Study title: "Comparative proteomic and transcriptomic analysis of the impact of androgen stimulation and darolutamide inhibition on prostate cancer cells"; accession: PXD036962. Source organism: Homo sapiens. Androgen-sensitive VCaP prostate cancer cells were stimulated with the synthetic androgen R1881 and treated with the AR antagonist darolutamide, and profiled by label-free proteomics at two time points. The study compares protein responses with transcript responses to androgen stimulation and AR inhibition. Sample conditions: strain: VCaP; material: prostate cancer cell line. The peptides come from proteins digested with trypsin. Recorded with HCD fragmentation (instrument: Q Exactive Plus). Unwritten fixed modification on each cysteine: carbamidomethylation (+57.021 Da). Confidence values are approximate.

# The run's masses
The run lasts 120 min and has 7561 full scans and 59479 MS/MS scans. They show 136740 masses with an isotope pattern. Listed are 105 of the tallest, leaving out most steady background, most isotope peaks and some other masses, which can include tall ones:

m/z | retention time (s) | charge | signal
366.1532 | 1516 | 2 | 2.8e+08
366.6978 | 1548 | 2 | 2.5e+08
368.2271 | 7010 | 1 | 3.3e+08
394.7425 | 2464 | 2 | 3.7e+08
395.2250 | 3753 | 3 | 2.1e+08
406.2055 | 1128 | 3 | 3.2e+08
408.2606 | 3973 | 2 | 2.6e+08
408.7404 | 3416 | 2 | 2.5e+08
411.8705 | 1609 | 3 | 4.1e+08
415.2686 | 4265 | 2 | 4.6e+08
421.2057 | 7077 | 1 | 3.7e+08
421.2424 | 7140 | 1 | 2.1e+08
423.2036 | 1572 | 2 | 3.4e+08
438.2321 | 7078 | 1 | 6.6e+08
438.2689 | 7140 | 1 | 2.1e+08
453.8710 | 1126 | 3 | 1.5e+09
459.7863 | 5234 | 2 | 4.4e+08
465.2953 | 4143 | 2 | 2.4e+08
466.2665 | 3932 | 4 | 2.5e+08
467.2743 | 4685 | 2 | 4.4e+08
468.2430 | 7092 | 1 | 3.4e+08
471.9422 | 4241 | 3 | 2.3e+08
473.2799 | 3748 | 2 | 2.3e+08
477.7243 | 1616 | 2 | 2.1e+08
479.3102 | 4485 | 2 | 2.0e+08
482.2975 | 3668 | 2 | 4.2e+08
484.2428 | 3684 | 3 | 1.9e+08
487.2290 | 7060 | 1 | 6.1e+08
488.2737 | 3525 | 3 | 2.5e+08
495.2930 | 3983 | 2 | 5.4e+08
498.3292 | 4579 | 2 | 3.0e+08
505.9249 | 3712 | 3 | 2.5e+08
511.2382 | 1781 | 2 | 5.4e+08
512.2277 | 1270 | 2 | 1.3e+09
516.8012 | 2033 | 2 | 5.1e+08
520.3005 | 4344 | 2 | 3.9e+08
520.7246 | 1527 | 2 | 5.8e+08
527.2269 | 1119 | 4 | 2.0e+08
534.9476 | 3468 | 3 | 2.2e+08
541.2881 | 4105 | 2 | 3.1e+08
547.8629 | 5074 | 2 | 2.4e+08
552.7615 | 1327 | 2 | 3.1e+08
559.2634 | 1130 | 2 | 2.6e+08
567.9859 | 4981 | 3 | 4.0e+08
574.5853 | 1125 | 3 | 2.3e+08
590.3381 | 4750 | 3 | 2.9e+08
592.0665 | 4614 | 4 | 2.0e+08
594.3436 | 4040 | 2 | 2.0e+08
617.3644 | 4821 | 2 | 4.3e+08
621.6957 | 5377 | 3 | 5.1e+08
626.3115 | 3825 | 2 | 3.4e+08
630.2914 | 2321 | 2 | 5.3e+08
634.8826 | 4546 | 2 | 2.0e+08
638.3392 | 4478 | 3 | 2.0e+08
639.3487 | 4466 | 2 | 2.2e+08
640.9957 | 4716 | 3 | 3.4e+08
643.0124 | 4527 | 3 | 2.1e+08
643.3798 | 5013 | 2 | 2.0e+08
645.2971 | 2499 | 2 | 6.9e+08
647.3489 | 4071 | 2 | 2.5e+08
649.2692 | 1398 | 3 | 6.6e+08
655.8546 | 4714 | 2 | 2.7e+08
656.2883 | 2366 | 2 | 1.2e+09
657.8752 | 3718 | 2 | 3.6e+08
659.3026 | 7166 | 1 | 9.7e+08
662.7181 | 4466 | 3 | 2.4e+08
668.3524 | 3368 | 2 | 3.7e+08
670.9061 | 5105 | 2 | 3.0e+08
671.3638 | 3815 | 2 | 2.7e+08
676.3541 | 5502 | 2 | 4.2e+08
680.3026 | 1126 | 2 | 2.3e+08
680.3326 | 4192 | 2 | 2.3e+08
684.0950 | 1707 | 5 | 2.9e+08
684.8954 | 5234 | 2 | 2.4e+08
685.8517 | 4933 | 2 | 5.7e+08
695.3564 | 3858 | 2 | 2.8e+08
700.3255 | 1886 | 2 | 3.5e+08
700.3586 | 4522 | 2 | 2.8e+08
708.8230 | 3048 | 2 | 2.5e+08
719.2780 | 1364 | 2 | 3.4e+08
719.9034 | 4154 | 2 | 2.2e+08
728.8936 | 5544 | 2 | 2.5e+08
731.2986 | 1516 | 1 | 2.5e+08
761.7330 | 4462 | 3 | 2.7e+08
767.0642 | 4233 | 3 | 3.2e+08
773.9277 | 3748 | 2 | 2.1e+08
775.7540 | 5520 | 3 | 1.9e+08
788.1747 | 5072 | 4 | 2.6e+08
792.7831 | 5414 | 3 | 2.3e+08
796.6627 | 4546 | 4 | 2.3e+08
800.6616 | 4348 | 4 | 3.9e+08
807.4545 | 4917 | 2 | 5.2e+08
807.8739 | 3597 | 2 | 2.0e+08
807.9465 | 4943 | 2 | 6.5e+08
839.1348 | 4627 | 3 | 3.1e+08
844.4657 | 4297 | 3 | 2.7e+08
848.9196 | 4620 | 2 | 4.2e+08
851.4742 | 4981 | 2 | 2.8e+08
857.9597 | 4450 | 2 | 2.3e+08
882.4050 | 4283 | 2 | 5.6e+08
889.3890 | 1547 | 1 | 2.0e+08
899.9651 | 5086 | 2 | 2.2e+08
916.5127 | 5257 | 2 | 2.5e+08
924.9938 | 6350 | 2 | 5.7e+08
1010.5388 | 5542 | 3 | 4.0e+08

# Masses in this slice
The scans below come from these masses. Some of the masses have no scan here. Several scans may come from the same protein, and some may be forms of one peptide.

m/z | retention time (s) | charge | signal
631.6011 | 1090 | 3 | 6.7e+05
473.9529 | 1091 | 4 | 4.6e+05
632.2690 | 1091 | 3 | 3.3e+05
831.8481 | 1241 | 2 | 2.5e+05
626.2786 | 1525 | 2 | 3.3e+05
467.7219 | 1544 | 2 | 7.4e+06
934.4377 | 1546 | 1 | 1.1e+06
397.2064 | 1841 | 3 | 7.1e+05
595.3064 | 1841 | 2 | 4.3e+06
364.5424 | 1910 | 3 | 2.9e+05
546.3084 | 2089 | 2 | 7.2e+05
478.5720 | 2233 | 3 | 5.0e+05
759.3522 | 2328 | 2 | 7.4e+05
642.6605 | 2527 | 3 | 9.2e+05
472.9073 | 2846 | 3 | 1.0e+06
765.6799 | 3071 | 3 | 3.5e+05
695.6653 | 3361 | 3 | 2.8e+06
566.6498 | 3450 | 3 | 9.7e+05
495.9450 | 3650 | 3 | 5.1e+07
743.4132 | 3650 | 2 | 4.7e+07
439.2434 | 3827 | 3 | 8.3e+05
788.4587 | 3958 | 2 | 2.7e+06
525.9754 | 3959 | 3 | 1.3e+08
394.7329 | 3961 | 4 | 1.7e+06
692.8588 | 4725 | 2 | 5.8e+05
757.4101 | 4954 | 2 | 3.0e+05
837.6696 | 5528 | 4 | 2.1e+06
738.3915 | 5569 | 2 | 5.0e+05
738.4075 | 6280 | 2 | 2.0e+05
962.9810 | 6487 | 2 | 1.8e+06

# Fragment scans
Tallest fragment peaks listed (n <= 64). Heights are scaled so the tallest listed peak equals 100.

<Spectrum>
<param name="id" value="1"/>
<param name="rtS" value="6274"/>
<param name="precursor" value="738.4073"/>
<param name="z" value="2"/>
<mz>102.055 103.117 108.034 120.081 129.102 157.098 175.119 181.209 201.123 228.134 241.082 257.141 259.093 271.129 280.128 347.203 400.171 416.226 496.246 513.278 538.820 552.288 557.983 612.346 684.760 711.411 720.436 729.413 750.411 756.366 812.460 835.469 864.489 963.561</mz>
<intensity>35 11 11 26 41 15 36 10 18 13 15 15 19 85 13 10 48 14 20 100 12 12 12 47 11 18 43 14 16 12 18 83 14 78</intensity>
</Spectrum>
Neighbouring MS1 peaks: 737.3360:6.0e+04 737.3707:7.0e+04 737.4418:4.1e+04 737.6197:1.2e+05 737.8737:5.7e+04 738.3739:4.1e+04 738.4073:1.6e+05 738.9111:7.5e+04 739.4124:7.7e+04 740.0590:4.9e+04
Fragment assignments: 175.119 (y1 +R) | 347.203 (y3 +TA) | 720.436 (y6 +FLL) | 835.469 (y7 +D) | 963.561 (y8 +K) | 271.129 (b2 +(+27.99)-IE) | 400.171 (b3 +E) | 241.082 (EE-18 internal) | 259.093 (EE internal) | 102.055 (Imm-E) | 120.081 (Imm-F)
Best match: (+27.99)-IEEIKDFLLTAR
Probability: 90%
Alternative assignments: none in contention

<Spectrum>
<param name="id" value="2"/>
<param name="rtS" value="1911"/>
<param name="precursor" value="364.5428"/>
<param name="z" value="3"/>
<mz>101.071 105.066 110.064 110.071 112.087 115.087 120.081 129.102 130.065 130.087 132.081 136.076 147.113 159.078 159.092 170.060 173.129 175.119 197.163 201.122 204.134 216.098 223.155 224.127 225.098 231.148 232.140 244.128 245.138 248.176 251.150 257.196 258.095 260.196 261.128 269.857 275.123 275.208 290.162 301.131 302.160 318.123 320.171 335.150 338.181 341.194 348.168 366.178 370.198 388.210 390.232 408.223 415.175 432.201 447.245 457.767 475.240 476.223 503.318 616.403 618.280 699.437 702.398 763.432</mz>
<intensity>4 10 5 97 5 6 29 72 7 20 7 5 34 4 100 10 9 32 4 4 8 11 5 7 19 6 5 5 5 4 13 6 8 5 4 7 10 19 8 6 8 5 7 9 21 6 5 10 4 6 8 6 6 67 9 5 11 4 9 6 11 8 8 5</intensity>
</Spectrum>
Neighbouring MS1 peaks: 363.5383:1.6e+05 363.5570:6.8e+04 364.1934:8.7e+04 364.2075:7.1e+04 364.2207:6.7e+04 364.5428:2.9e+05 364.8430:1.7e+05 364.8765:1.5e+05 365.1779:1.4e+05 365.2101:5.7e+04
Fragment assignments: 147.113 (y1 +K) | 275.208 (y2 +K) | 390.232 (y3 +D) | 503.318 (y4 +L) | 616.403 (y5 +I) | 763.432 (y6 +M(+15.99)) | 201.122 (b2 +LS) | 476.223 (b4 +QM(+15.99)) | 702.398 (b6 +IL) | 129.102 (y1-18) | 130.087 (y1-17) | 257.196 (y2-18) | 699.437 (y6-64) | 173.129 (a2) | 101.071 (Imm-Q)
Best match: LSQM(+15.99)ILDKK
Probability: 90%
Alternative assignments: none in contention

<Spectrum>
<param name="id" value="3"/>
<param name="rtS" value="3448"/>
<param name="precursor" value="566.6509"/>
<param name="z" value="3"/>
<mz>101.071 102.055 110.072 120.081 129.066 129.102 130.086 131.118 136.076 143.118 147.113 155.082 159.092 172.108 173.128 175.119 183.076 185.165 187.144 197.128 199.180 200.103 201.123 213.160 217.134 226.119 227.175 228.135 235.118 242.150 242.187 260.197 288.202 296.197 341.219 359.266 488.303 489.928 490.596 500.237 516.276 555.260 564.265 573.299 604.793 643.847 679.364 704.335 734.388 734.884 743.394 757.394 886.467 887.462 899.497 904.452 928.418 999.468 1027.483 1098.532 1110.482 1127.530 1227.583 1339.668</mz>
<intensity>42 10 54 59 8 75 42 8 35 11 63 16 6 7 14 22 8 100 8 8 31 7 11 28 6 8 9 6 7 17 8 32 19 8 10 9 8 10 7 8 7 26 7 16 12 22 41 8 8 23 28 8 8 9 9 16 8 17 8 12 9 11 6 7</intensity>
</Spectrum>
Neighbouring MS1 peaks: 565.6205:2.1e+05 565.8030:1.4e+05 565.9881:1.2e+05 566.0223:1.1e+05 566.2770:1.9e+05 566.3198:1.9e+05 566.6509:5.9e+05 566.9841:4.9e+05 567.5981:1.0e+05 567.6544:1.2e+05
Fragment assignments: 147.113 (y1 +K) | 260.197 (y2 +L) | 359.266 (y3 +V) | 488.303 (y4 +E) | 899.497 (y7 +PWQ) | 643.847 (y11^2) | 679.364 (y12^2 +A) | 743.394 (y13^2 +Q) | 213.160 (b2 +VL) | 341.219 (b3 +Q) | 1339.668 (b12) | 129.102 (y1-18) | 130.086 (y1-17) | 242.187 (y2-18) | 734.388 (y13-18^2) | 734.884 (y13-17^2) | 185.165 (a2) | 101.071 (Imm-Q) | 102.055 (Imm-E) | 159.092 (Imm-W)
Best match: VLQAGSSRPWQEVLK
Probability: 99%
Alternative assignments: none in contention

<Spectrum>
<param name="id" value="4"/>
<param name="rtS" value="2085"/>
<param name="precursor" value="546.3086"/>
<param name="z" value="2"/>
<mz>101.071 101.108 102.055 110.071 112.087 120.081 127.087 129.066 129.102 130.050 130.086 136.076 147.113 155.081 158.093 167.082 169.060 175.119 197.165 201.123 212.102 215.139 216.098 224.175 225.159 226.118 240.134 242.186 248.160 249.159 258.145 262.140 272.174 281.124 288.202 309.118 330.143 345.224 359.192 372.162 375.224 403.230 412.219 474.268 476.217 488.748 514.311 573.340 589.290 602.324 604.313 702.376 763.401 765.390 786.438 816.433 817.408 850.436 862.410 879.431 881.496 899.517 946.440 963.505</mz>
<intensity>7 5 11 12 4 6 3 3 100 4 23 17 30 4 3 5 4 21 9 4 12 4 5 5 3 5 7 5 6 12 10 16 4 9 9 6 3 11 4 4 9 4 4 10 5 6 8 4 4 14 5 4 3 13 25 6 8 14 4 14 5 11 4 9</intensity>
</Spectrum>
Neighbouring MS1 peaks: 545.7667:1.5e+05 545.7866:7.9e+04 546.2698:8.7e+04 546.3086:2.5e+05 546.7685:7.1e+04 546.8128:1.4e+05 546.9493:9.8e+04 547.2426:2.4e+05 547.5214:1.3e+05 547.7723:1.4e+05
Fragment assignments: 147.113 (y1 +K) | 262.140 (y2 +D) | 375.224 (y3 +L) | 763.401 (y6 +QM(+15.99)I) | 850.436 (y7 +S) | 242.186 (b2 +KL) | 604.313 (b5 +SQM(+15.99)) | 129.102 (y1-18) | 130.086 (y1-17) | 786.438 (y7-64) | 899.517 (y8-64) | 224.175 (b2-18) | 225.159 (b2-17) | 101.108 (a1) | 514.311 (prec-64^2) | 476.217 (LSQM(+15.99) internal) | 101.071 (Imm-Q)
Best match: KLSQM(+15.99)ILDK
Probability: 99%
Alternative assignments: none in contention

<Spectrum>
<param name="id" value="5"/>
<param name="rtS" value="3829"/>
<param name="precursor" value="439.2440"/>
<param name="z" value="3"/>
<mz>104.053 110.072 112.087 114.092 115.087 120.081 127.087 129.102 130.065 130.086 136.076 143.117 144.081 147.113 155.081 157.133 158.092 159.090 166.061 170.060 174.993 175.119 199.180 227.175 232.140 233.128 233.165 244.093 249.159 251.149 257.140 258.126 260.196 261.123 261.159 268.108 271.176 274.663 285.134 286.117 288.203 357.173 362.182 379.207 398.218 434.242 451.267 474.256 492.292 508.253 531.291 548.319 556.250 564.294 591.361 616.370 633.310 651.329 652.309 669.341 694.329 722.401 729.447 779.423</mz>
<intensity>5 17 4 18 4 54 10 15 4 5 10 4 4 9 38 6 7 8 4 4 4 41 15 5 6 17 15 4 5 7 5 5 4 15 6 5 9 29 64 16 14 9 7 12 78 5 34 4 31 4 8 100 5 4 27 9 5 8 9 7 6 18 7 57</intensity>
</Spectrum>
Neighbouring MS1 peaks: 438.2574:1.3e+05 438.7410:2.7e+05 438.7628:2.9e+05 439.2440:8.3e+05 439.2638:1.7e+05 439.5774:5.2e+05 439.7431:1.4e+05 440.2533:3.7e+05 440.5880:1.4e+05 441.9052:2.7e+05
Fragment assignments: 175.119 (y1 +R) | 288.203 (y2 +I) | 451.267 (y3 +Y) | 548.319 (y4 +P) | 274.663 (y4^2) | 285.134 (b2 +FH) | 398.218 (b3 +I) | 669.341 (b6 +PSS) | 158.092 (y1-17) | 271.176 (y2-17) | 434.242 (y3-17) | 531.291 (y4-17) | 564.294 (b5-18) | 651.329 (b6-18) | 257.140 (a2) | 233.128 (PY-28 internal) | 251.149 (HI internal) | 261.123 (PY internal) | 110.072 (Imm-H) | 112.087 (Imm-R-17) | 120.081 (Imm-F) | 136.076 (Imm-Y)
Best match: FHIPSSVPYIR
Probability: 99%
Alternative assignments: none in contention

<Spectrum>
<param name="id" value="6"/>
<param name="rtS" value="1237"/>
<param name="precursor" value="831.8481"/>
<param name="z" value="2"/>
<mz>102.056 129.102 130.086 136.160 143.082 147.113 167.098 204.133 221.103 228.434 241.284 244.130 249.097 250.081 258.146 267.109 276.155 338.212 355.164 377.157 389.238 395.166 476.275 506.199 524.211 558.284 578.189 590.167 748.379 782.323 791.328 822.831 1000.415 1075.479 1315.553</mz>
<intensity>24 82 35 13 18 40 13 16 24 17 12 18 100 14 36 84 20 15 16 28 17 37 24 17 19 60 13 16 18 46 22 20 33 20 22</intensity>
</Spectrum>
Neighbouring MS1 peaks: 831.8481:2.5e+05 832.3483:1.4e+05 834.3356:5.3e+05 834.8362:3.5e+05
Fragment assignments: 147.113 (y1 +K) | 276.155 (y2 +E) | 389.238 (y3 +L) | 476.275 (y4 +S) | 748.379 (y7 +GSQ) | 267.109 (b2 +EH) | 395.166 (b3 +Q) | 524.211 (b4 +E) | 129.102 (y1-18) | 130.086 (y1-17) | 258.146 (y2-18) | 249.097 (b2-18) | 377.157 (b3-18) | 506.199 (b4-18) | 102.056 (a1)
Best match: EHQEM(+15.99)DEGSQSLEK
Probability: 99%
Alternative assignments: none in contention

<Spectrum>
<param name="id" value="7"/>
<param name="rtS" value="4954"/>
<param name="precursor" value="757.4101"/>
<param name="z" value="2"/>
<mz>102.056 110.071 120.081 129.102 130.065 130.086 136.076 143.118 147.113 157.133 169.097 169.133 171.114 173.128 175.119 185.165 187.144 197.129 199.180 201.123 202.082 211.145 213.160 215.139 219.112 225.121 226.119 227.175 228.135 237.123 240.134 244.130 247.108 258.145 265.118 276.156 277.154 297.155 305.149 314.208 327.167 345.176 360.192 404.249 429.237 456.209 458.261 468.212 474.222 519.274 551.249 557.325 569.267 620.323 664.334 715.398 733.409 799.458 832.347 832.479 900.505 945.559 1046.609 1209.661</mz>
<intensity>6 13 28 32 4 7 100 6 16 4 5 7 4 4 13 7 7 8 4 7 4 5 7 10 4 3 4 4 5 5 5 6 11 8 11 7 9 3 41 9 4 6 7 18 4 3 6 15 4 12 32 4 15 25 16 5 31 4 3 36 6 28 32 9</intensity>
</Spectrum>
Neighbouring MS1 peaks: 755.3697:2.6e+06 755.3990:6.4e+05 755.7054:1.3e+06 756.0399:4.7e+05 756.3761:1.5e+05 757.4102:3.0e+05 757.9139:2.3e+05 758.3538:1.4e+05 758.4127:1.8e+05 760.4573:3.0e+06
Fragment assignments: 147.113 (y1 +K) | 276.156 (y2 +E) | 404.249 (y3 +K) | 519.274 (y4 +D) | 620.323 (y5 +T) | 733.409 (y6 +I) | 832.479 (y7 +V) | 945.559 (y8 +L) | 1046.609 (y9 +T) | 1209.661 (y10 +Y) | 305.149 (b2 +(+27.99)-YL) | 468.212 (b3 +Y) | 569.267 (b4 +T) | 129.102 (y1-18) | 130.086 (y1-17) | 258.145 (y2-18) | 715.398 (y6-18) | 551.249 (b4-18) | 664.334 (b5-18) | 277.154 (a2) | 185.165 (LV-28 internal) | 187.144 (TL-28 internal) | 197.129 (TL-18 internal) | 213.160 (LV internal) | 215.139 (TL internal) | 237.123 (YT-28 internal) | 244.130 (DK internal) | 247.108 (YT-18 internal) | 265.118 (YT internal) | 314.208 (TLV internal) | 327.167 (TDK-18 internal) | 345.176 (TDK internal) | 429.237 (VITD internal) | 458.261 (ITDK internal) | 474.222 (TDKE internal) | 102.056 (Imm-E) | 136.076 (Imm-Y)
Best match: (+27.99)-YLYTLVITDKEK
Probability: 90%
Alternative assignments: none in contention

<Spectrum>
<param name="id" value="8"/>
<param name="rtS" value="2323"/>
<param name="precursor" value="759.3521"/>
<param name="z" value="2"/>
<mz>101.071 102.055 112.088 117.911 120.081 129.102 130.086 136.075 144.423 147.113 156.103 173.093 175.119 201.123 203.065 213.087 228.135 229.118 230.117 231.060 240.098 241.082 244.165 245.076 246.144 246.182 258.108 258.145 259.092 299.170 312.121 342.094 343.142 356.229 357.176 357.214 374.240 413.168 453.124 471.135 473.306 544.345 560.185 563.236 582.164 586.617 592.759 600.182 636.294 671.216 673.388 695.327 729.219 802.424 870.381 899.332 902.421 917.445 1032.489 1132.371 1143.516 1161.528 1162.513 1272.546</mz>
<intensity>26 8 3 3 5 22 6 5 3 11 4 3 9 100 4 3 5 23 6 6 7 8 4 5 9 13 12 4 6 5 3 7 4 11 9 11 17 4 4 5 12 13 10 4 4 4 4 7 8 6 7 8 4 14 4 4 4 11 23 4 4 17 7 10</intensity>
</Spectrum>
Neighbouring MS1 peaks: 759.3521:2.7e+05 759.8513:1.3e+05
Fragment assignments: 147.113 (y1 +K) | 246.182 (y2 +V) | 374.240 (y3 +Q) | 473.306 (y4 +V) | 544.345 (y5 +A) | 673.388 (y6 +E) | 802.424 (y7 +E) | 917.445 (y8 +D) | 1032.489 (y9 +N(+0.98)) | 1161.528 (y10 +E) | 229.118 (b2 +DI) | 357.176 (b3 +Q) | 129.102 (y1-18) | 130.086 (y1-17) | 356.229 (y3-18) | 357.214 (y3-17) | 1143.516 (y10-18) | 636.294 (y11-18^2) | 201.123 (a2) | 203.065 (N(+0.98)D-28 internal) | 228.135 (VQ internal) | 231.060 (N(+0.98)D internal) | 240.098 (QE-18 internal) | 241.082 (EE-18 internal) | 245.076 (EN(+0.98) internal) | 258.108 (QE internal) | 259.092 (EE internal) | 299.170 (AVQ internal) | 101.071 (Imm-Q) | 102.055 (Imm-E)
Best match: DIQEN(+0.98)DEEAVQVK
Probability: 99%
Alternative assignments: none in contention

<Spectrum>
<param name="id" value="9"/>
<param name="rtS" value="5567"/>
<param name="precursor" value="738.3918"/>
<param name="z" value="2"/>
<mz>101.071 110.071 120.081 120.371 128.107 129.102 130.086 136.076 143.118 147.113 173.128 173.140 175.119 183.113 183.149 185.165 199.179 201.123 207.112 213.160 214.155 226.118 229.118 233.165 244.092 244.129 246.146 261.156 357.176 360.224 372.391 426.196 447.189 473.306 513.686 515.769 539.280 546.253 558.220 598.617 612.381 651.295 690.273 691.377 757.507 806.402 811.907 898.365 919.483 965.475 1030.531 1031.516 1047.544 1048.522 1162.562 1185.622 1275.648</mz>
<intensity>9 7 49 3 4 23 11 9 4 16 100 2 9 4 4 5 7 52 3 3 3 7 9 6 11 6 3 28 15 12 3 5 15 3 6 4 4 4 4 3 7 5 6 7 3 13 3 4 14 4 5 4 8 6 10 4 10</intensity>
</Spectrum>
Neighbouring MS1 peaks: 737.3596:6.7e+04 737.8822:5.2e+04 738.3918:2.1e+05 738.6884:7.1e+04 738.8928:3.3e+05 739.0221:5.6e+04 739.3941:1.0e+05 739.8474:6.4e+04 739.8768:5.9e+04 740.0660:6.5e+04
Fragment assignments: nothing assigned
Best match: unknown

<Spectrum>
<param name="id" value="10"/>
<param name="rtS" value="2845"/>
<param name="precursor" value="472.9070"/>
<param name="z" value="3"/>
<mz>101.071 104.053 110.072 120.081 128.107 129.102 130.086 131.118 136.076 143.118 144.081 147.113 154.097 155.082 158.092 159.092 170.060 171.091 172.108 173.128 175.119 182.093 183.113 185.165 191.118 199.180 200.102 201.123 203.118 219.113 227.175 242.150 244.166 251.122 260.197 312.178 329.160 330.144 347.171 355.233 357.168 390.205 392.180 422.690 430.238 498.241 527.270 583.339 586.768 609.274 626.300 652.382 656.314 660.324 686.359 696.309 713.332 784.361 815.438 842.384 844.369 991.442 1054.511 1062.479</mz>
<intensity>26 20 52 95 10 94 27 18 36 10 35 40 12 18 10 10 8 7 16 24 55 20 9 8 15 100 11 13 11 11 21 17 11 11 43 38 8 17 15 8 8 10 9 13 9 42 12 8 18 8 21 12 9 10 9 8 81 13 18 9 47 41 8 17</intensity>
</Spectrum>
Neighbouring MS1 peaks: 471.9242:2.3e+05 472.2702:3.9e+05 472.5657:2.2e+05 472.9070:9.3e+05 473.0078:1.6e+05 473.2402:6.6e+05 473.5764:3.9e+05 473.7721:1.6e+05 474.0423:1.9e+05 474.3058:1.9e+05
Fragment assignments: 175.119 (y1 +R) | 312.178 (y2 +H) | 498.241 (y4 +GE) | 626.300 (y5 +Q) | 713.332 (y6 +S) | 357.168 (y6^2) | 844.369 (y7 +M) | 422.690 (y7^2) | 991.442 (y8 +F) | 1062.479 (y9 +A) | 227.175 (b2 +II) | 355.233 (b3 +Q) | 158.092 (y1-17) | 609.274 (y5-17) | 696.309 (y6-17) | 586.768 (y10-18^2) | 199.180 (a2) | 172.108 (QA-28 internal) | 191.118 (AF-28 internal) | 200.102 (QA internal) | 219.113 (AF internal) | 242.150 (IQ internal) | 347.171 (QAF internal) | 101.071 (Imm-Q) | 104.053 (Imm-M) | 110.072 (Imm-H) | 120.081 (Imm-F)
Best match: IIQAFMSQGEHR
Probability: 99%
Alternative assignments: none in contention

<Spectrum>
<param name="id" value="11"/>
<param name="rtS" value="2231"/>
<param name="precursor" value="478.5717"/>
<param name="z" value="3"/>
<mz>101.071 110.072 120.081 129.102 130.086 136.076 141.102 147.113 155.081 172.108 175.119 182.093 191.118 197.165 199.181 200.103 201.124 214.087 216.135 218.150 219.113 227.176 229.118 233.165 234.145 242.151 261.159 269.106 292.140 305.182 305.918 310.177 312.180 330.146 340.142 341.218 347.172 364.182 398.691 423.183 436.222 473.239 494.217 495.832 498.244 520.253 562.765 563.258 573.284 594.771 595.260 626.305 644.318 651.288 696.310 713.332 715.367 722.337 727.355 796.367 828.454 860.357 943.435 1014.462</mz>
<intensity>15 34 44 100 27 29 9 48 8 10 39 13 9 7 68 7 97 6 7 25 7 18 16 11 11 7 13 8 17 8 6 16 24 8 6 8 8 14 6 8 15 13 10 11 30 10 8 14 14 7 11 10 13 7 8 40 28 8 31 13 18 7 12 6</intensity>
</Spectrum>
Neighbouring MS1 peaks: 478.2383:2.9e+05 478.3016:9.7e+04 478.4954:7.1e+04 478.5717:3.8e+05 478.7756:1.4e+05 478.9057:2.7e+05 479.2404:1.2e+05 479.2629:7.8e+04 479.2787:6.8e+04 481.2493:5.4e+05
Fragment assignments: 175.119 (y1 +R) | 312.180 (y2 +H) | 498.244 (y4 +GE) | 626.305 (y5 +Q) | 713.332 (y6 +S) | 860.357 (y7 +M(+15.99)) | 227.176 (b2 +II) | 696.310 (y6-17) | 796.367 (y7-64) | 943.435 (y8-64) | 594.771 (y10-18^2) | 595.260 (y10-17^2) | 199.181 (a2) | 347.172 (QAF internal) | 101.071 (Imm-Q) | 110.072 (Imm-H) | 120.081 (Imm-F)
Best match: IIQAFM(+15.99)SQGEHR at M+1
Probability: 99%
Alternative assignments: none in contention

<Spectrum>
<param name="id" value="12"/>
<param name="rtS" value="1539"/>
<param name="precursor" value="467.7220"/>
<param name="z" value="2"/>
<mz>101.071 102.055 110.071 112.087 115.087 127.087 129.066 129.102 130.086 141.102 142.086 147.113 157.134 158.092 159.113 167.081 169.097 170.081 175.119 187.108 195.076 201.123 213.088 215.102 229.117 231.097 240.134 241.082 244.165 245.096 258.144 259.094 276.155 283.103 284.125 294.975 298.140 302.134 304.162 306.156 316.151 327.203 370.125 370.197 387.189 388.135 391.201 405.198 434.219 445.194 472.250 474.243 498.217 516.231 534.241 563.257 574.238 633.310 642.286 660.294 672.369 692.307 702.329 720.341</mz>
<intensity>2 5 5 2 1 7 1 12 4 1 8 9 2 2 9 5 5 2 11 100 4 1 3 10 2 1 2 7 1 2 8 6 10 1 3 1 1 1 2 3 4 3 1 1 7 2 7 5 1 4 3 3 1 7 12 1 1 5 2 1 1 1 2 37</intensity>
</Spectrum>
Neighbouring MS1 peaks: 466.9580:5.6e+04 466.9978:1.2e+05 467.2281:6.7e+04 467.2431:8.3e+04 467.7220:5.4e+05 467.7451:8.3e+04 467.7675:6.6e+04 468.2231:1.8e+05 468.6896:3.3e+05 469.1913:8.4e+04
Fragment assignments: 147.113 (y1 +K) | 276.155 (y2 +E) | 405.198 (y3 +E) | 534.241 (y4 +E) | 633.310 (y5 +V) | 720.341 (y6 +S) | 215.102 (b2 +DV) | 302.134 (b3 +S) | 129.102 (y1-18) | 130.086 (y1-17) | 258.144 (y2-18) | 387.189 (y3-18) | 516.231 (y4-18) | 702.329 (y6-18) | 284.125 (b3-18) | 187.108 (a2) | 201.123 (VE-28 internal) | 229.117 (VE internal) | 231.097 (EE-28 internal) | 241.082 (EE-18 internal) | 259.094 (EE internal) | 298.140 (SVE-18 internal) | 316.151 (SVE internal) | 370.125 (EEE-18 internal) | 388.135 (EEE internal) | 445.194 (SVEE internal) | 102.055 (Imm-E)
Best match: DVSVEEEK
Probability: 99%
Alternative assignments: none in contention

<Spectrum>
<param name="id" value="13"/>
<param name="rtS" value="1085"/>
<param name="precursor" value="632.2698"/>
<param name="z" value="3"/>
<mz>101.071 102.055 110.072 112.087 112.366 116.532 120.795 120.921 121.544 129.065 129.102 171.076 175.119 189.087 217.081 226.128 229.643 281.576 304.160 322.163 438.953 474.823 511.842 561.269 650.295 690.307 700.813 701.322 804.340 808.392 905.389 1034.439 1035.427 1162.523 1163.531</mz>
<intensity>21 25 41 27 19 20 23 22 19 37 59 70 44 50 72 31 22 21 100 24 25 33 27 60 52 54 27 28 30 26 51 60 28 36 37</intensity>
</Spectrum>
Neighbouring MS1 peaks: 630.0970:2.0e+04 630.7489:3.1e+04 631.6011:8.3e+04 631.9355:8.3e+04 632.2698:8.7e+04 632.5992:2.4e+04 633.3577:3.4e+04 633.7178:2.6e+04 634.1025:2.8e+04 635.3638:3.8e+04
Fragment assignments: 175.119 (y1 +R) | 304.160 (y2 +E) | 561.269 (y4 +QE) | 690.307 (y5 +E) | 804.340 (y6 +N) | 905.389 (y7 +T) | 1034.439 (y8 +E) | 1162.523 (y9 +K) | 650.295 (y10^2 +H) | 700.813 (y11^2 +T) | 217.081 (b2 +TD) | 189.087 (a2) | 101.071 (Imm-Q) | 102.055 (Imm-E) | 110.072 (Imm-H) | 112.087 (Imm-R-17) | 1163.531 (y9 13C)
Best match: TDEM(+15.99)THKETNEQEER at M+2
Probability: 99%
Alternative assignments: none in contention

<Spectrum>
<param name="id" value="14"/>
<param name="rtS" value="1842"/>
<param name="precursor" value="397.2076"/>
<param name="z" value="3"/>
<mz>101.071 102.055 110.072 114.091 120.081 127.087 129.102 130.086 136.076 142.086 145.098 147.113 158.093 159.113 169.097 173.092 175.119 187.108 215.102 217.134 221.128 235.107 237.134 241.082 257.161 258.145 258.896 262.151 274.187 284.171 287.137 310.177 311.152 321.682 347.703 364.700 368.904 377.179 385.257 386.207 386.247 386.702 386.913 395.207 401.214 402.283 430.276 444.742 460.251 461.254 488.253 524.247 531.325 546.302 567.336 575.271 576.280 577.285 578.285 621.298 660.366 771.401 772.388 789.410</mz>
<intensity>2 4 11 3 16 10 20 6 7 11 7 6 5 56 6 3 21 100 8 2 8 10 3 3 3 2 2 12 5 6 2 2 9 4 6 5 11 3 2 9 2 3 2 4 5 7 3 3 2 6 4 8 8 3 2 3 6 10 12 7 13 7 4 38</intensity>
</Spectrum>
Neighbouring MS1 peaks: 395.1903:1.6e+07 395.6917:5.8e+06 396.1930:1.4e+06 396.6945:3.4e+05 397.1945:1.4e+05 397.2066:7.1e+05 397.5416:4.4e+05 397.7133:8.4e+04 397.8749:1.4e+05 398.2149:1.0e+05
Against scan 12, the neutral mass is about 255.17 Da heavier. Shared peaks include that scan's b2. Shifted by that mass: that scan's y1 to 402.283 (y3 here), y2 to 531.325 (y4 here), y3 to 660.366 (y5 here), y4 to 789.410 (y6 here).
Fragment assignments: 175.119 (y1 +R) | 274.187 (y2 +V) | 402.283 (y3 +K) | 531.325 (y4 +E) | 660.366 (y5 +E) | 789.410 (y6 +E) | 395.207 (y6^2) | 444.742 (y7^2 +V) | 488.253 (y8^2 +S) | 215.102 (b2 +DV) | 158.093 (y1-17) | 257.161 (y2-17) | 385.257 (y3-17) | 321.682 (y5-18^2) | 771.401 (y6-18) | 772.388 (y6-17) | 386.207 (y6-18^2) | 187.108 (a2) | 258.145 (EK internal) | 102.055 (Imm-E)
Best match: DVSVEEEKVR
Probability: 99%
Alternative assignments: none in contention

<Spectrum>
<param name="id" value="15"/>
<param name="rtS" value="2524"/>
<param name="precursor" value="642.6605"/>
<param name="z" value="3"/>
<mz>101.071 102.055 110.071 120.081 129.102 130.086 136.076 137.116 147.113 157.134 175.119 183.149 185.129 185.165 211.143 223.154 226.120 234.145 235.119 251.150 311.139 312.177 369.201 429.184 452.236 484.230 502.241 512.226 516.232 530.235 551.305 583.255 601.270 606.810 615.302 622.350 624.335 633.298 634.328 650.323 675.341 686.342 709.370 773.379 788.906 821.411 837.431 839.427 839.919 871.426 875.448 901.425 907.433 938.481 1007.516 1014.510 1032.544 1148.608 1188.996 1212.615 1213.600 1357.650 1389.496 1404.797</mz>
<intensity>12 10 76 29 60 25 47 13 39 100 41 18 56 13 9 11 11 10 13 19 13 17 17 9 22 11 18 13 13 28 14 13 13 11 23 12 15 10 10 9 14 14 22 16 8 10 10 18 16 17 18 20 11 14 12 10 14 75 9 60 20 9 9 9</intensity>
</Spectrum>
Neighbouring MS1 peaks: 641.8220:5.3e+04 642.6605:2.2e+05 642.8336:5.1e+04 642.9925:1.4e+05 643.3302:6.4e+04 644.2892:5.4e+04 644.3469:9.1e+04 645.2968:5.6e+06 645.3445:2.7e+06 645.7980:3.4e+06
Fragment assignments: 175.119 (y1 +R) | 312.177 (y2 +H) | 369.201 (y3 +G) | 516.232 (y4 +M(+15.99)) | 615.302 (y5 +V) | 686.342 (y6 +A) | 773.379 (y7 +S) | 901.425 (y8 +Q) | 1212.615 (y11 +PLT) | 606.810 (y11^2) | 675.341 (y12^2 +H) | 871.426 (y16^2) | 185.129 (b2 +LA) | 452.236 (y4-64) | 551.305 (y5-64) | 709.370 (y7-64) | 837.431 (y8-64) | 938.481 (y9-64) | 839.427 (y16-64^2) | 157.134 (a2) | 183.149 (PL-28 internal) | 211.143 (PL internal) | 235.119 (HP internal) | 101.071 (Imm-Q) | 110.071 (Imm-H) | 120.081 (Imm-F)
Best match: LATGFSHPLTQSAVM(+15.99)GHR
Probability: 99%
Alternative assignments: none in contention

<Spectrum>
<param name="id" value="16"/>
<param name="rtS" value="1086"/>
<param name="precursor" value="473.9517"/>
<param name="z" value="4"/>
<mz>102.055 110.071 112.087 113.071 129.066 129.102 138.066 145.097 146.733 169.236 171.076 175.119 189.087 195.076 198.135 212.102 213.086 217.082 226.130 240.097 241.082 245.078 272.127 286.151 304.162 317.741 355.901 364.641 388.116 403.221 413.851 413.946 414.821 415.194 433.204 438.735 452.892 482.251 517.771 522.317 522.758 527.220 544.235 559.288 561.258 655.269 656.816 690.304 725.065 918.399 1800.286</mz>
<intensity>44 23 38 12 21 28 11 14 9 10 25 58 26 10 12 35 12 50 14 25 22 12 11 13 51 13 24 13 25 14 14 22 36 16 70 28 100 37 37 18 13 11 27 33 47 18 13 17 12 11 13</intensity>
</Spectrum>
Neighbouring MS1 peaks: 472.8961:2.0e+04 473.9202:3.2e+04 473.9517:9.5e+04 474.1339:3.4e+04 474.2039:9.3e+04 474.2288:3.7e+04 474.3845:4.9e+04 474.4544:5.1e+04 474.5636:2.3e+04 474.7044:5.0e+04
Fragment assignments: 175.119 (y1 +R) | 304.162 (y2 +E) | 433.204 (y3 +E) | 561.258 (y4 +Q) | 690.304 (y5 +E) | 217.082 (b2 +TD) | 286.151 (y2-18) | 415.194 (y3-18) | 544.235 (y4-17) | 272.127 (y4-18^2) | 189.087 (a2) | 102.055 (Imm-E) | 110.071 (Imm-H) | 112.087 (Imm-R-17)
Best match: TDEM(+15.99)THKETNEQEER
Probability: 90%
Alternative assignments: none in contention

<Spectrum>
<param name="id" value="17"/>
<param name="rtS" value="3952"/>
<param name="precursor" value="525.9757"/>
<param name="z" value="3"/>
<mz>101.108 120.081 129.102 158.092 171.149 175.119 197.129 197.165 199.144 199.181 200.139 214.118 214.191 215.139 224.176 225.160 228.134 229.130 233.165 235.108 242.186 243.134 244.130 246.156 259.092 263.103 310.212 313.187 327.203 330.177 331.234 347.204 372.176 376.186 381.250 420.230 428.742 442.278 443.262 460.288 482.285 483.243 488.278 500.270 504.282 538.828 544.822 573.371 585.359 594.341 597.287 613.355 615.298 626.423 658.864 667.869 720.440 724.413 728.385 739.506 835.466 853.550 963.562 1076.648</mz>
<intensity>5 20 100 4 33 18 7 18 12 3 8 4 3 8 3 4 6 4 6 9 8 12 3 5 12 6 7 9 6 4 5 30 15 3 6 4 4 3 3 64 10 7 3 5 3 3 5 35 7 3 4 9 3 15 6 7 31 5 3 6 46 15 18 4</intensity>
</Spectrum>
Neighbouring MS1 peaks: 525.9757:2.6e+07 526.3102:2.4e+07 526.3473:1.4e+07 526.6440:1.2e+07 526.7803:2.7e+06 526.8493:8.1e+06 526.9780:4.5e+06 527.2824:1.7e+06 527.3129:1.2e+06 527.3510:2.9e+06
Against scan 1, the neutral mass is about 100.11 Da heavier. Shared peaks include that scan's y1, y3, y6, y7 and y8. Shifted by that mass: that scan's b3 to 500.270 (b4 here).
Fragment assignments: 175.119 (y1 +R) | 246.156 (y2 +A) | 347.204 (y3 +T) | 460.288 (y4 +L) | 573.371 (y5 +L) | 720.440 (y6 +F) | 835.466 (y7 +D) | 963.562 (y8 +K) | 482.285 (y8^2) | 1076.648 (y9 +I) | 538.828 (y9^2) | 667.869 (y11^2 +EE) | 724.413 (y12^2 +I) | 242.186 (b2 +KI) | 500.270 (b4 +EE) | 613.355 (b5 +I) | 428.742 (b7^2 +KD) | 158.092 (y1-17) | 229.130 (y2-17) | 330.177 (y3-17) | 442.278 (y4-18) | 443.262 (y4-17) | 594.341 (y10-18^2) | 658.864 (y11-18^2) | 224.176 (b2-18) | 225.160 (b2-17) | 483.243 (b4-17) | 420.230 (b7-17^2) | 101.108 (a1) | 214.191 (a2) | 585.359 (a5) | 197.129 (LT-18 internal) | 215.139 (LT internal) | 235.108 (DF-28 internal) | 243.134 (IE internal) | 244.130 (KD internal) | 259.092 (EE internal) | 263.103 (DF internal) | 372.176 (IEE internal) | 376.186 (DFL internal) | 504.282 (IKDF internal) | 120.081 (Imm-F)
Best match: KIEEIKDFLLTAR
Probability: 99%
Alternative assignments: none in contention
Likely also present: VVNIVPVIAK, charge 2, m/z 526.35; its peaks: 199.144 (b2) | 313.187 (b3) | 331.234 (y3) | 626.423 (y6) | 739.506 (y7) | 853.550 (y8)

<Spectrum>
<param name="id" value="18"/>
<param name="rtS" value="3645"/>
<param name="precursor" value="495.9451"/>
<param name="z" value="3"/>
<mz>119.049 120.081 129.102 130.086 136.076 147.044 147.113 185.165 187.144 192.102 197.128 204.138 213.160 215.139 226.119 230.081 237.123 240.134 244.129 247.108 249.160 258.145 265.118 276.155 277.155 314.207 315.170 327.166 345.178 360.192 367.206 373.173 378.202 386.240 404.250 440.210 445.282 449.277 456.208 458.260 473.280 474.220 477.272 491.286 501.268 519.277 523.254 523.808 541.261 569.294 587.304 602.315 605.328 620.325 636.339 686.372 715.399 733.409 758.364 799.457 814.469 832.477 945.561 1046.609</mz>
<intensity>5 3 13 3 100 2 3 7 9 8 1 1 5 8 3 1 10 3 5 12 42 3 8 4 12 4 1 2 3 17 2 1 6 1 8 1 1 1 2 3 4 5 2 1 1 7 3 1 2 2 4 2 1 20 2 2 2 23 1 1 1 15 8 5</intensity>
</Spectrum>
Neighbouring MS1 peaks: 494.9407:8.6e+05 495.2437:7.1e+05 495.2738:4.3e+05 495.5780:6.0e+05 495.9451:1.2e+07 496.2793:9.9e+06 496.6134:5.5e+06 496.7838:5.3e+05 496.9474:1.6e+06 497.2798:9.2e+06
Against scan 7, this peptide measures about 27.99 Da lighter. The peaks in common include scan 7's y2, y3, y4, y5, y6, y7, y8 and y9. Shifted by that mass: scan 7's b2 to 277.155, b4 to 541.261.
Fragment assignments: 147.113 (y1 +K) | 276.155 (y2 +E) | 404.250 (y3 +K) | 519.277 (y4 +D) | 620.325 (y5 +T) | 733.409 (y6 +I) | 367.206 (y6^2) | 832.477 (y7 +V) | 945.561 (y8 +L) | 473.280 (y8^2) | 1046.609 (y9 +T) | 523.808 (y9^2) | 277.155 (b2 +YL) | 541.261 (b4 +YT) | 129.102 (y1-18) | 130.086 (y1-17) | 258.145 (y2-18) | 386.240 (y3-18) | 501.268 (y4-18) | 602.315 (y5-18) | 715.399 (y6-18) | 814.469 (y7-18) | 523.254 (b4-18) | 636.339 (b5-18) | 249.160 (a2) | 185.165 (LV-28 internal) | 187.144 (TL-28 internal) | 197.128 (TL-18 internal) | 213.160 (LV internal) | 215.139 (TL internal) | 237.123 (YT-28 internal) | 244.129 (DK internal) | 247.108 (YT-18 internal) | 265.118 (YT internal) | 314.207 (TLV internal) | 327.166 (TDK-18 internal) | 345.178 (TDK internal) | 360.192 (LYT-18 internal) | 373.173 (DKE internal) | 378.202 (LYT internal) | 458.260 (ITDK internal) | 474.220 (TDKE internal) | 477.272 (YTLV internal) | 491.286 (LYTL internal) | 136.076 (Imm-Y)
Best match: YLYTLVITDKEK
Probability: 99%
Alternative assignments: none in contention

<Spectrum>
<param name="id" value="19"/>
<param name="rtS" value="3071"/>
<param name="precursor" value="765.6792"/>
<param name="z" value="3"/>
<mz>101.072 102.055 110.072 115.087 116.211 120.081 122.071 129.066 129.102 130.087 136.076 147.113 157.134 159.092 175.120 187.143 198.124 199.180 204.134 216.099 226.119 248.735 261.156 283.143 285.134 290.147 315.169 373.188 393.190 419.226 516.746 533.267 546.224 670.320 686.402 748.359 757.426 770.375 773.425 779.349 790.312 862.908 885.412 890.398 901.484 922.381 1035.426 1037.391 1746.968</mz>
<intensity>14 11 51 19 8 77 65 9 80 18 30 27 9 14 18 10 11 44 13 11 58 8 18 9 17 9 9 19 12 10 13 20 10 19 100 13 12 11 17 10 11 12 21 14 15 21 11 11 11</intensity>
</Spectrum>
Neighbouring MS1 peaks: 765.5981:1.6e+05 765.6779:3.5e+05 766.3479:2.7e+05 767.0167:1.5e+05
Fragment assignments: 147.113 (y1 +K) | 204.134 (y2 +G) | 261.156 (y3 +G) | 419.226 (y5 +GT) | 533.267 (y6 +N) | 670.320 (y7 +H) | 885.412 (y9 +TN) | 516.746 (y10^2 +F) | 922.381 (y17^2) | 129.102 (y1-18) | 130.087 (y1-17) | 199.180 (a2) | 216.099 (GTG internal) | 373.188 (PQF internal) | 101.072 (Imm-Q) | 110.072 (Imm-H) | 120.081 (Imm-F)
Best match: IIPQFM(+15.99)CQGGDFTNHNGTGGK
Probability: 90%
Alternative assignments: none in contention

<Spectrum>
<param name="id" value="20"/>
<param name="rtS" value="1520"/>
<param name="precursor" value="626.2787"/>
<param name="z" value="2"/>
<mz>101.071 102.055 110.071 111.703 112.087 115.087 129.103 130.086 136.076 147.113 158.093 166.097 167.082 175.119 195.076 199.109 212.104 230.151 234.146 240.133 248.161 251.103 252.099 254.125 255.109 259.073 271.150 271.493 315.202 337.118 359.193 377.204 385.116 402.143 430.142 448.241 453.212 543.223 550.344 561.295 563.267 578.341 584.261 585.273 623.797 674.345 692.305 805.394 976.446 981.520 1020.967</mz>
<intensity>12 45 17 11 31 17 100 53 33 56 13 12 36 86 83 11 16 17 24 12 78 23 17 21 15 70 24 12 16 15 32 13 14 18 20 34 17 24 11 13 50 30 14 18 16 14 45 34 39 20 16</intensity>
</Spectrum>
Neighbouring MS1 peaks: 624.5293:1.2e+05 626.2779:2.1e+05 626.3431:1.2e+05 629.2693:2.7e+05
Fragment assignments: 147.113 (y1 +K) | 248.161 (y2 +T) | 377.204 (y3 +E) | 448.241 (y4 +A) | 563.267 (y5 +D) | 692.305 (y6 +E) | 805.394 (y7 +L) | 129.103 (y1-18) | 130.086 (y1-17) | 230.151 (y2-18) | 359.193 (y3-18) | 212.104 (b2-64) | 259.073 (b2-17) | 430.142 (b4-17) | 543.223 (b5-17) | 101.071 (a1) | 102.055 (Imm-E)
Best match: QM(+15.99)GNLEDAETK
Probability: 99%
Alternative assignments: none in contention

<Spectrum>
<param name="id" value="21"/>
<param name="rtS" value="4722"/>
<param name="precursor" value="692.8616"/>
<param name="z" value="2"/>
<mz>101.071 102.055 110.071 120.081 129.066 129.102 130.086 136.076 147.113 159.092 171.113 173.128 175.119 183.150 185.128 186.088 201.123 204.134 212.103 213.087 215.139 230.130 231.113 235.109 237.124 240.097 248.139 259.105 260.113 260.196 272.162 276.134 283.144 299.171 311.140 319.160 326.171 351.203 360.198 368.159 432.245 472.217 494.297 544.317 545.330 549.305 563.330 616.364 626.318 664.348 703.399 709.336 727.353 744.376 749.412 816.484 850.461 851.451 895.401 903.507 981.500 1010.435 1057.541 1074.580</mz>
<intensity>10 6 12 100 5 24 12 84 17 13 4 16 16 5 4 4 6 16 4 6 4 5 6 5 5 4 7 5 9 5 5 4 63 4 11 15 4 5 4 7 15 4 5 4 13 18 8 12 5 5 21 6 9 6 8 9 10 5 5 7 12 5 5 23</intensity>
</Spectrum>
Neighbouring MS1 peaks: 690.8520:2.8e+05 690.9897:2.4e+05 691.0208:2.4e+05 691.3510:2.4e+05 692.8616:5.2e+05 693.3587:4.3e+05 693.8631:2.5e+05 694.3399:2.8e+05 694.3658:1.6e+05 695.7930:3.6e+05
Fragment assignments: 147.113 (y1 +K) | 204.134 (y2 +G) | 319.160 (y3 +D) | 432.245 (y4 +L) | 545.330 (y5 +L) | 616.364 (y6 +A) | 703.399 (y7 +S) | 816.484 (y8 +L) | 903.507 (y9 +S) | 1074.580 (y11 +GN) | 311.140 (b2 +FY) | 368.159 (b3 +G) | 129.102 (y1-18) | 130.086 (y1-17) | 1057.541 (y11-17) | 283.144 (a2) | 173.128 (SL-28 internal) | 185.128 (AL internal) | 201.123 (SL internal) | 259.105 (GNS internal) | 272.162 (LSA internal) | 120.081 (Imm-F) | 136.076 (Imm-Y)
Best match: FYGNSLSALLDGK
Probability: 99%
Alternative assignments: none in contention
Likely also present: SSTQMTWGALFR, charge 2, m/z 692.84; its peaks: 175.119 (y1) | 563.330 (y5) | 749.412 (y6) | 850.461 (y7) | 981.500 (y8)

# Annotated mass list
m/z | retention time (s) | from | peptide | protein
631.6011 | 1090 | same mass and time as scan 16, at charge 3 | TDEM(+15.99)THKETNEQEER | AHCTF1
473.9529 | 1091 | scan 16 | TDEM(+15.99)THKETNEQEER | AHCTF1
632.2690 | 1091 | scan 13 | TDEM(+15.99)THKETNEQEER at M+2 | AHCTF1
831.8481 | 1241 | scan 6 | EHQEM(+15.99)DEGSQSLEK | AHCTF1
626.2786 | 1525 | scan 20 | QM(+15.99)GNLEDAETK | AHCTF1
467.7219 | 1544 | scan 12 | DVSVEEEK | CYBC1
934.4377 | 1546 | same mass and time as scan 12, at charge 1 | DVSVEEEK | CYBC1
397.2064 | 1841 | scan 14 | DVSVEEEKVR | CYBC1
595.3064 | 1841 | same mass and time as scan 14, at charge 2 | DVSVEEEKVR | CYBC1
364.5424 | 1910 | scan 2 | LSQM(+15.99)ILDKK | PSMD11
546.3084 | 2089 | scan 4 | KLSQM(+15.99)ILDK | PSMD11
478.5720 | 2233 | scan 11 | IIQAFM(+15.99)SQGEHR at M+1 | AHCTF1
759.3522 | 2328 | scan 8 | DIQEN(+0.98)DEEAVQVK | PSMD11
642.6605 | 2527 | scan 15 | LATGFSHPLTQSAVM(+15.99)GHR | CYBC1
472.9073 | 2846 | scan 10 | IIQAFMSQGEHR | AHCTF1
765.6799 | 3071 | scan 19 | IIPQFM(+15.99)CQGGDFTNHNGTGGK | PPIE
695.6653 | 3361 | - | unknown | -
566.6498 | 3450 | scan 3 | VLQAGSSRPWQEVLK | ACE
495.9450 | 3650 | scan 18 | YLYTLVITDKEK | RPL38
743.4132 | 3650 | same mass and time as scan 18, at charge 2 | YLYTLVITDKEK | RPL38
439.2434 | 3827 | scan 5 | FHIPSSVPYIR | ACE
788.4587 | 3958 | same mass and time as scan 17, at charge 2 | KIEEIKDFLLTAR | RPL38
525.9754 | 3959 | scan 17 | KIEEIKDFLLTAR | RPL38
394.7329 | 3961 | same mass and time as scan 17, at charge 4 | KIEEIKDFLLTAR | RPL38
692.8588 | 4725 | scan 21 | FYGNSLSALLDGK | OSBPL5
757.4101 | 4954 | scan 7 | (+27.99)-YLYTLVITDKEK | RPL38
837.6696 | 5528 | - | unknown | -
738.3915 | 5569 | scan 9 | unknown | -
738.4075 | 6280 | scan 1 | (+27.99)-IEEIKDFLLTAR | RPL38
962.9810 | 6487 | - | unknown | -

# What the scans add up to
- Scans 1, 7, 17 and 18: 3 peptides of Large ribosomal subunit protein eL38 (RPL38, P63173). These scans cover residues 4-16 and 41-52 of its 70 residues.
- Scans 2, 4 and 8: 3 peptides of 26S proteasome non-ATPase regulatory subunit 11 (PSMD11, O00231). These scans cover residues 34-46 and 364-373 of its 422 residues.
- Scans 3 and 5: 2 peptides of Angiotensin-converting enzyme (ACE, P12821). These scans cover residues 572-586 and 1117-1127 of its 1306 residues.
- Scans 6, 10, 11, 13, 16 and 20: 4 peptides of Protein ELYS (AHCTF1, Q8WYP5). These scans cover residues 846-857, 1287-1300, 1376-1386 and 2069-2083 of its 2266 residues.
- Scans 12, 14 and 15: 3 peptides of Cytochrome b-245 chaperone 1 (CYBC1, Q9BQA9). These scans cover residues 109-118 and 130-147 of its 187 residues.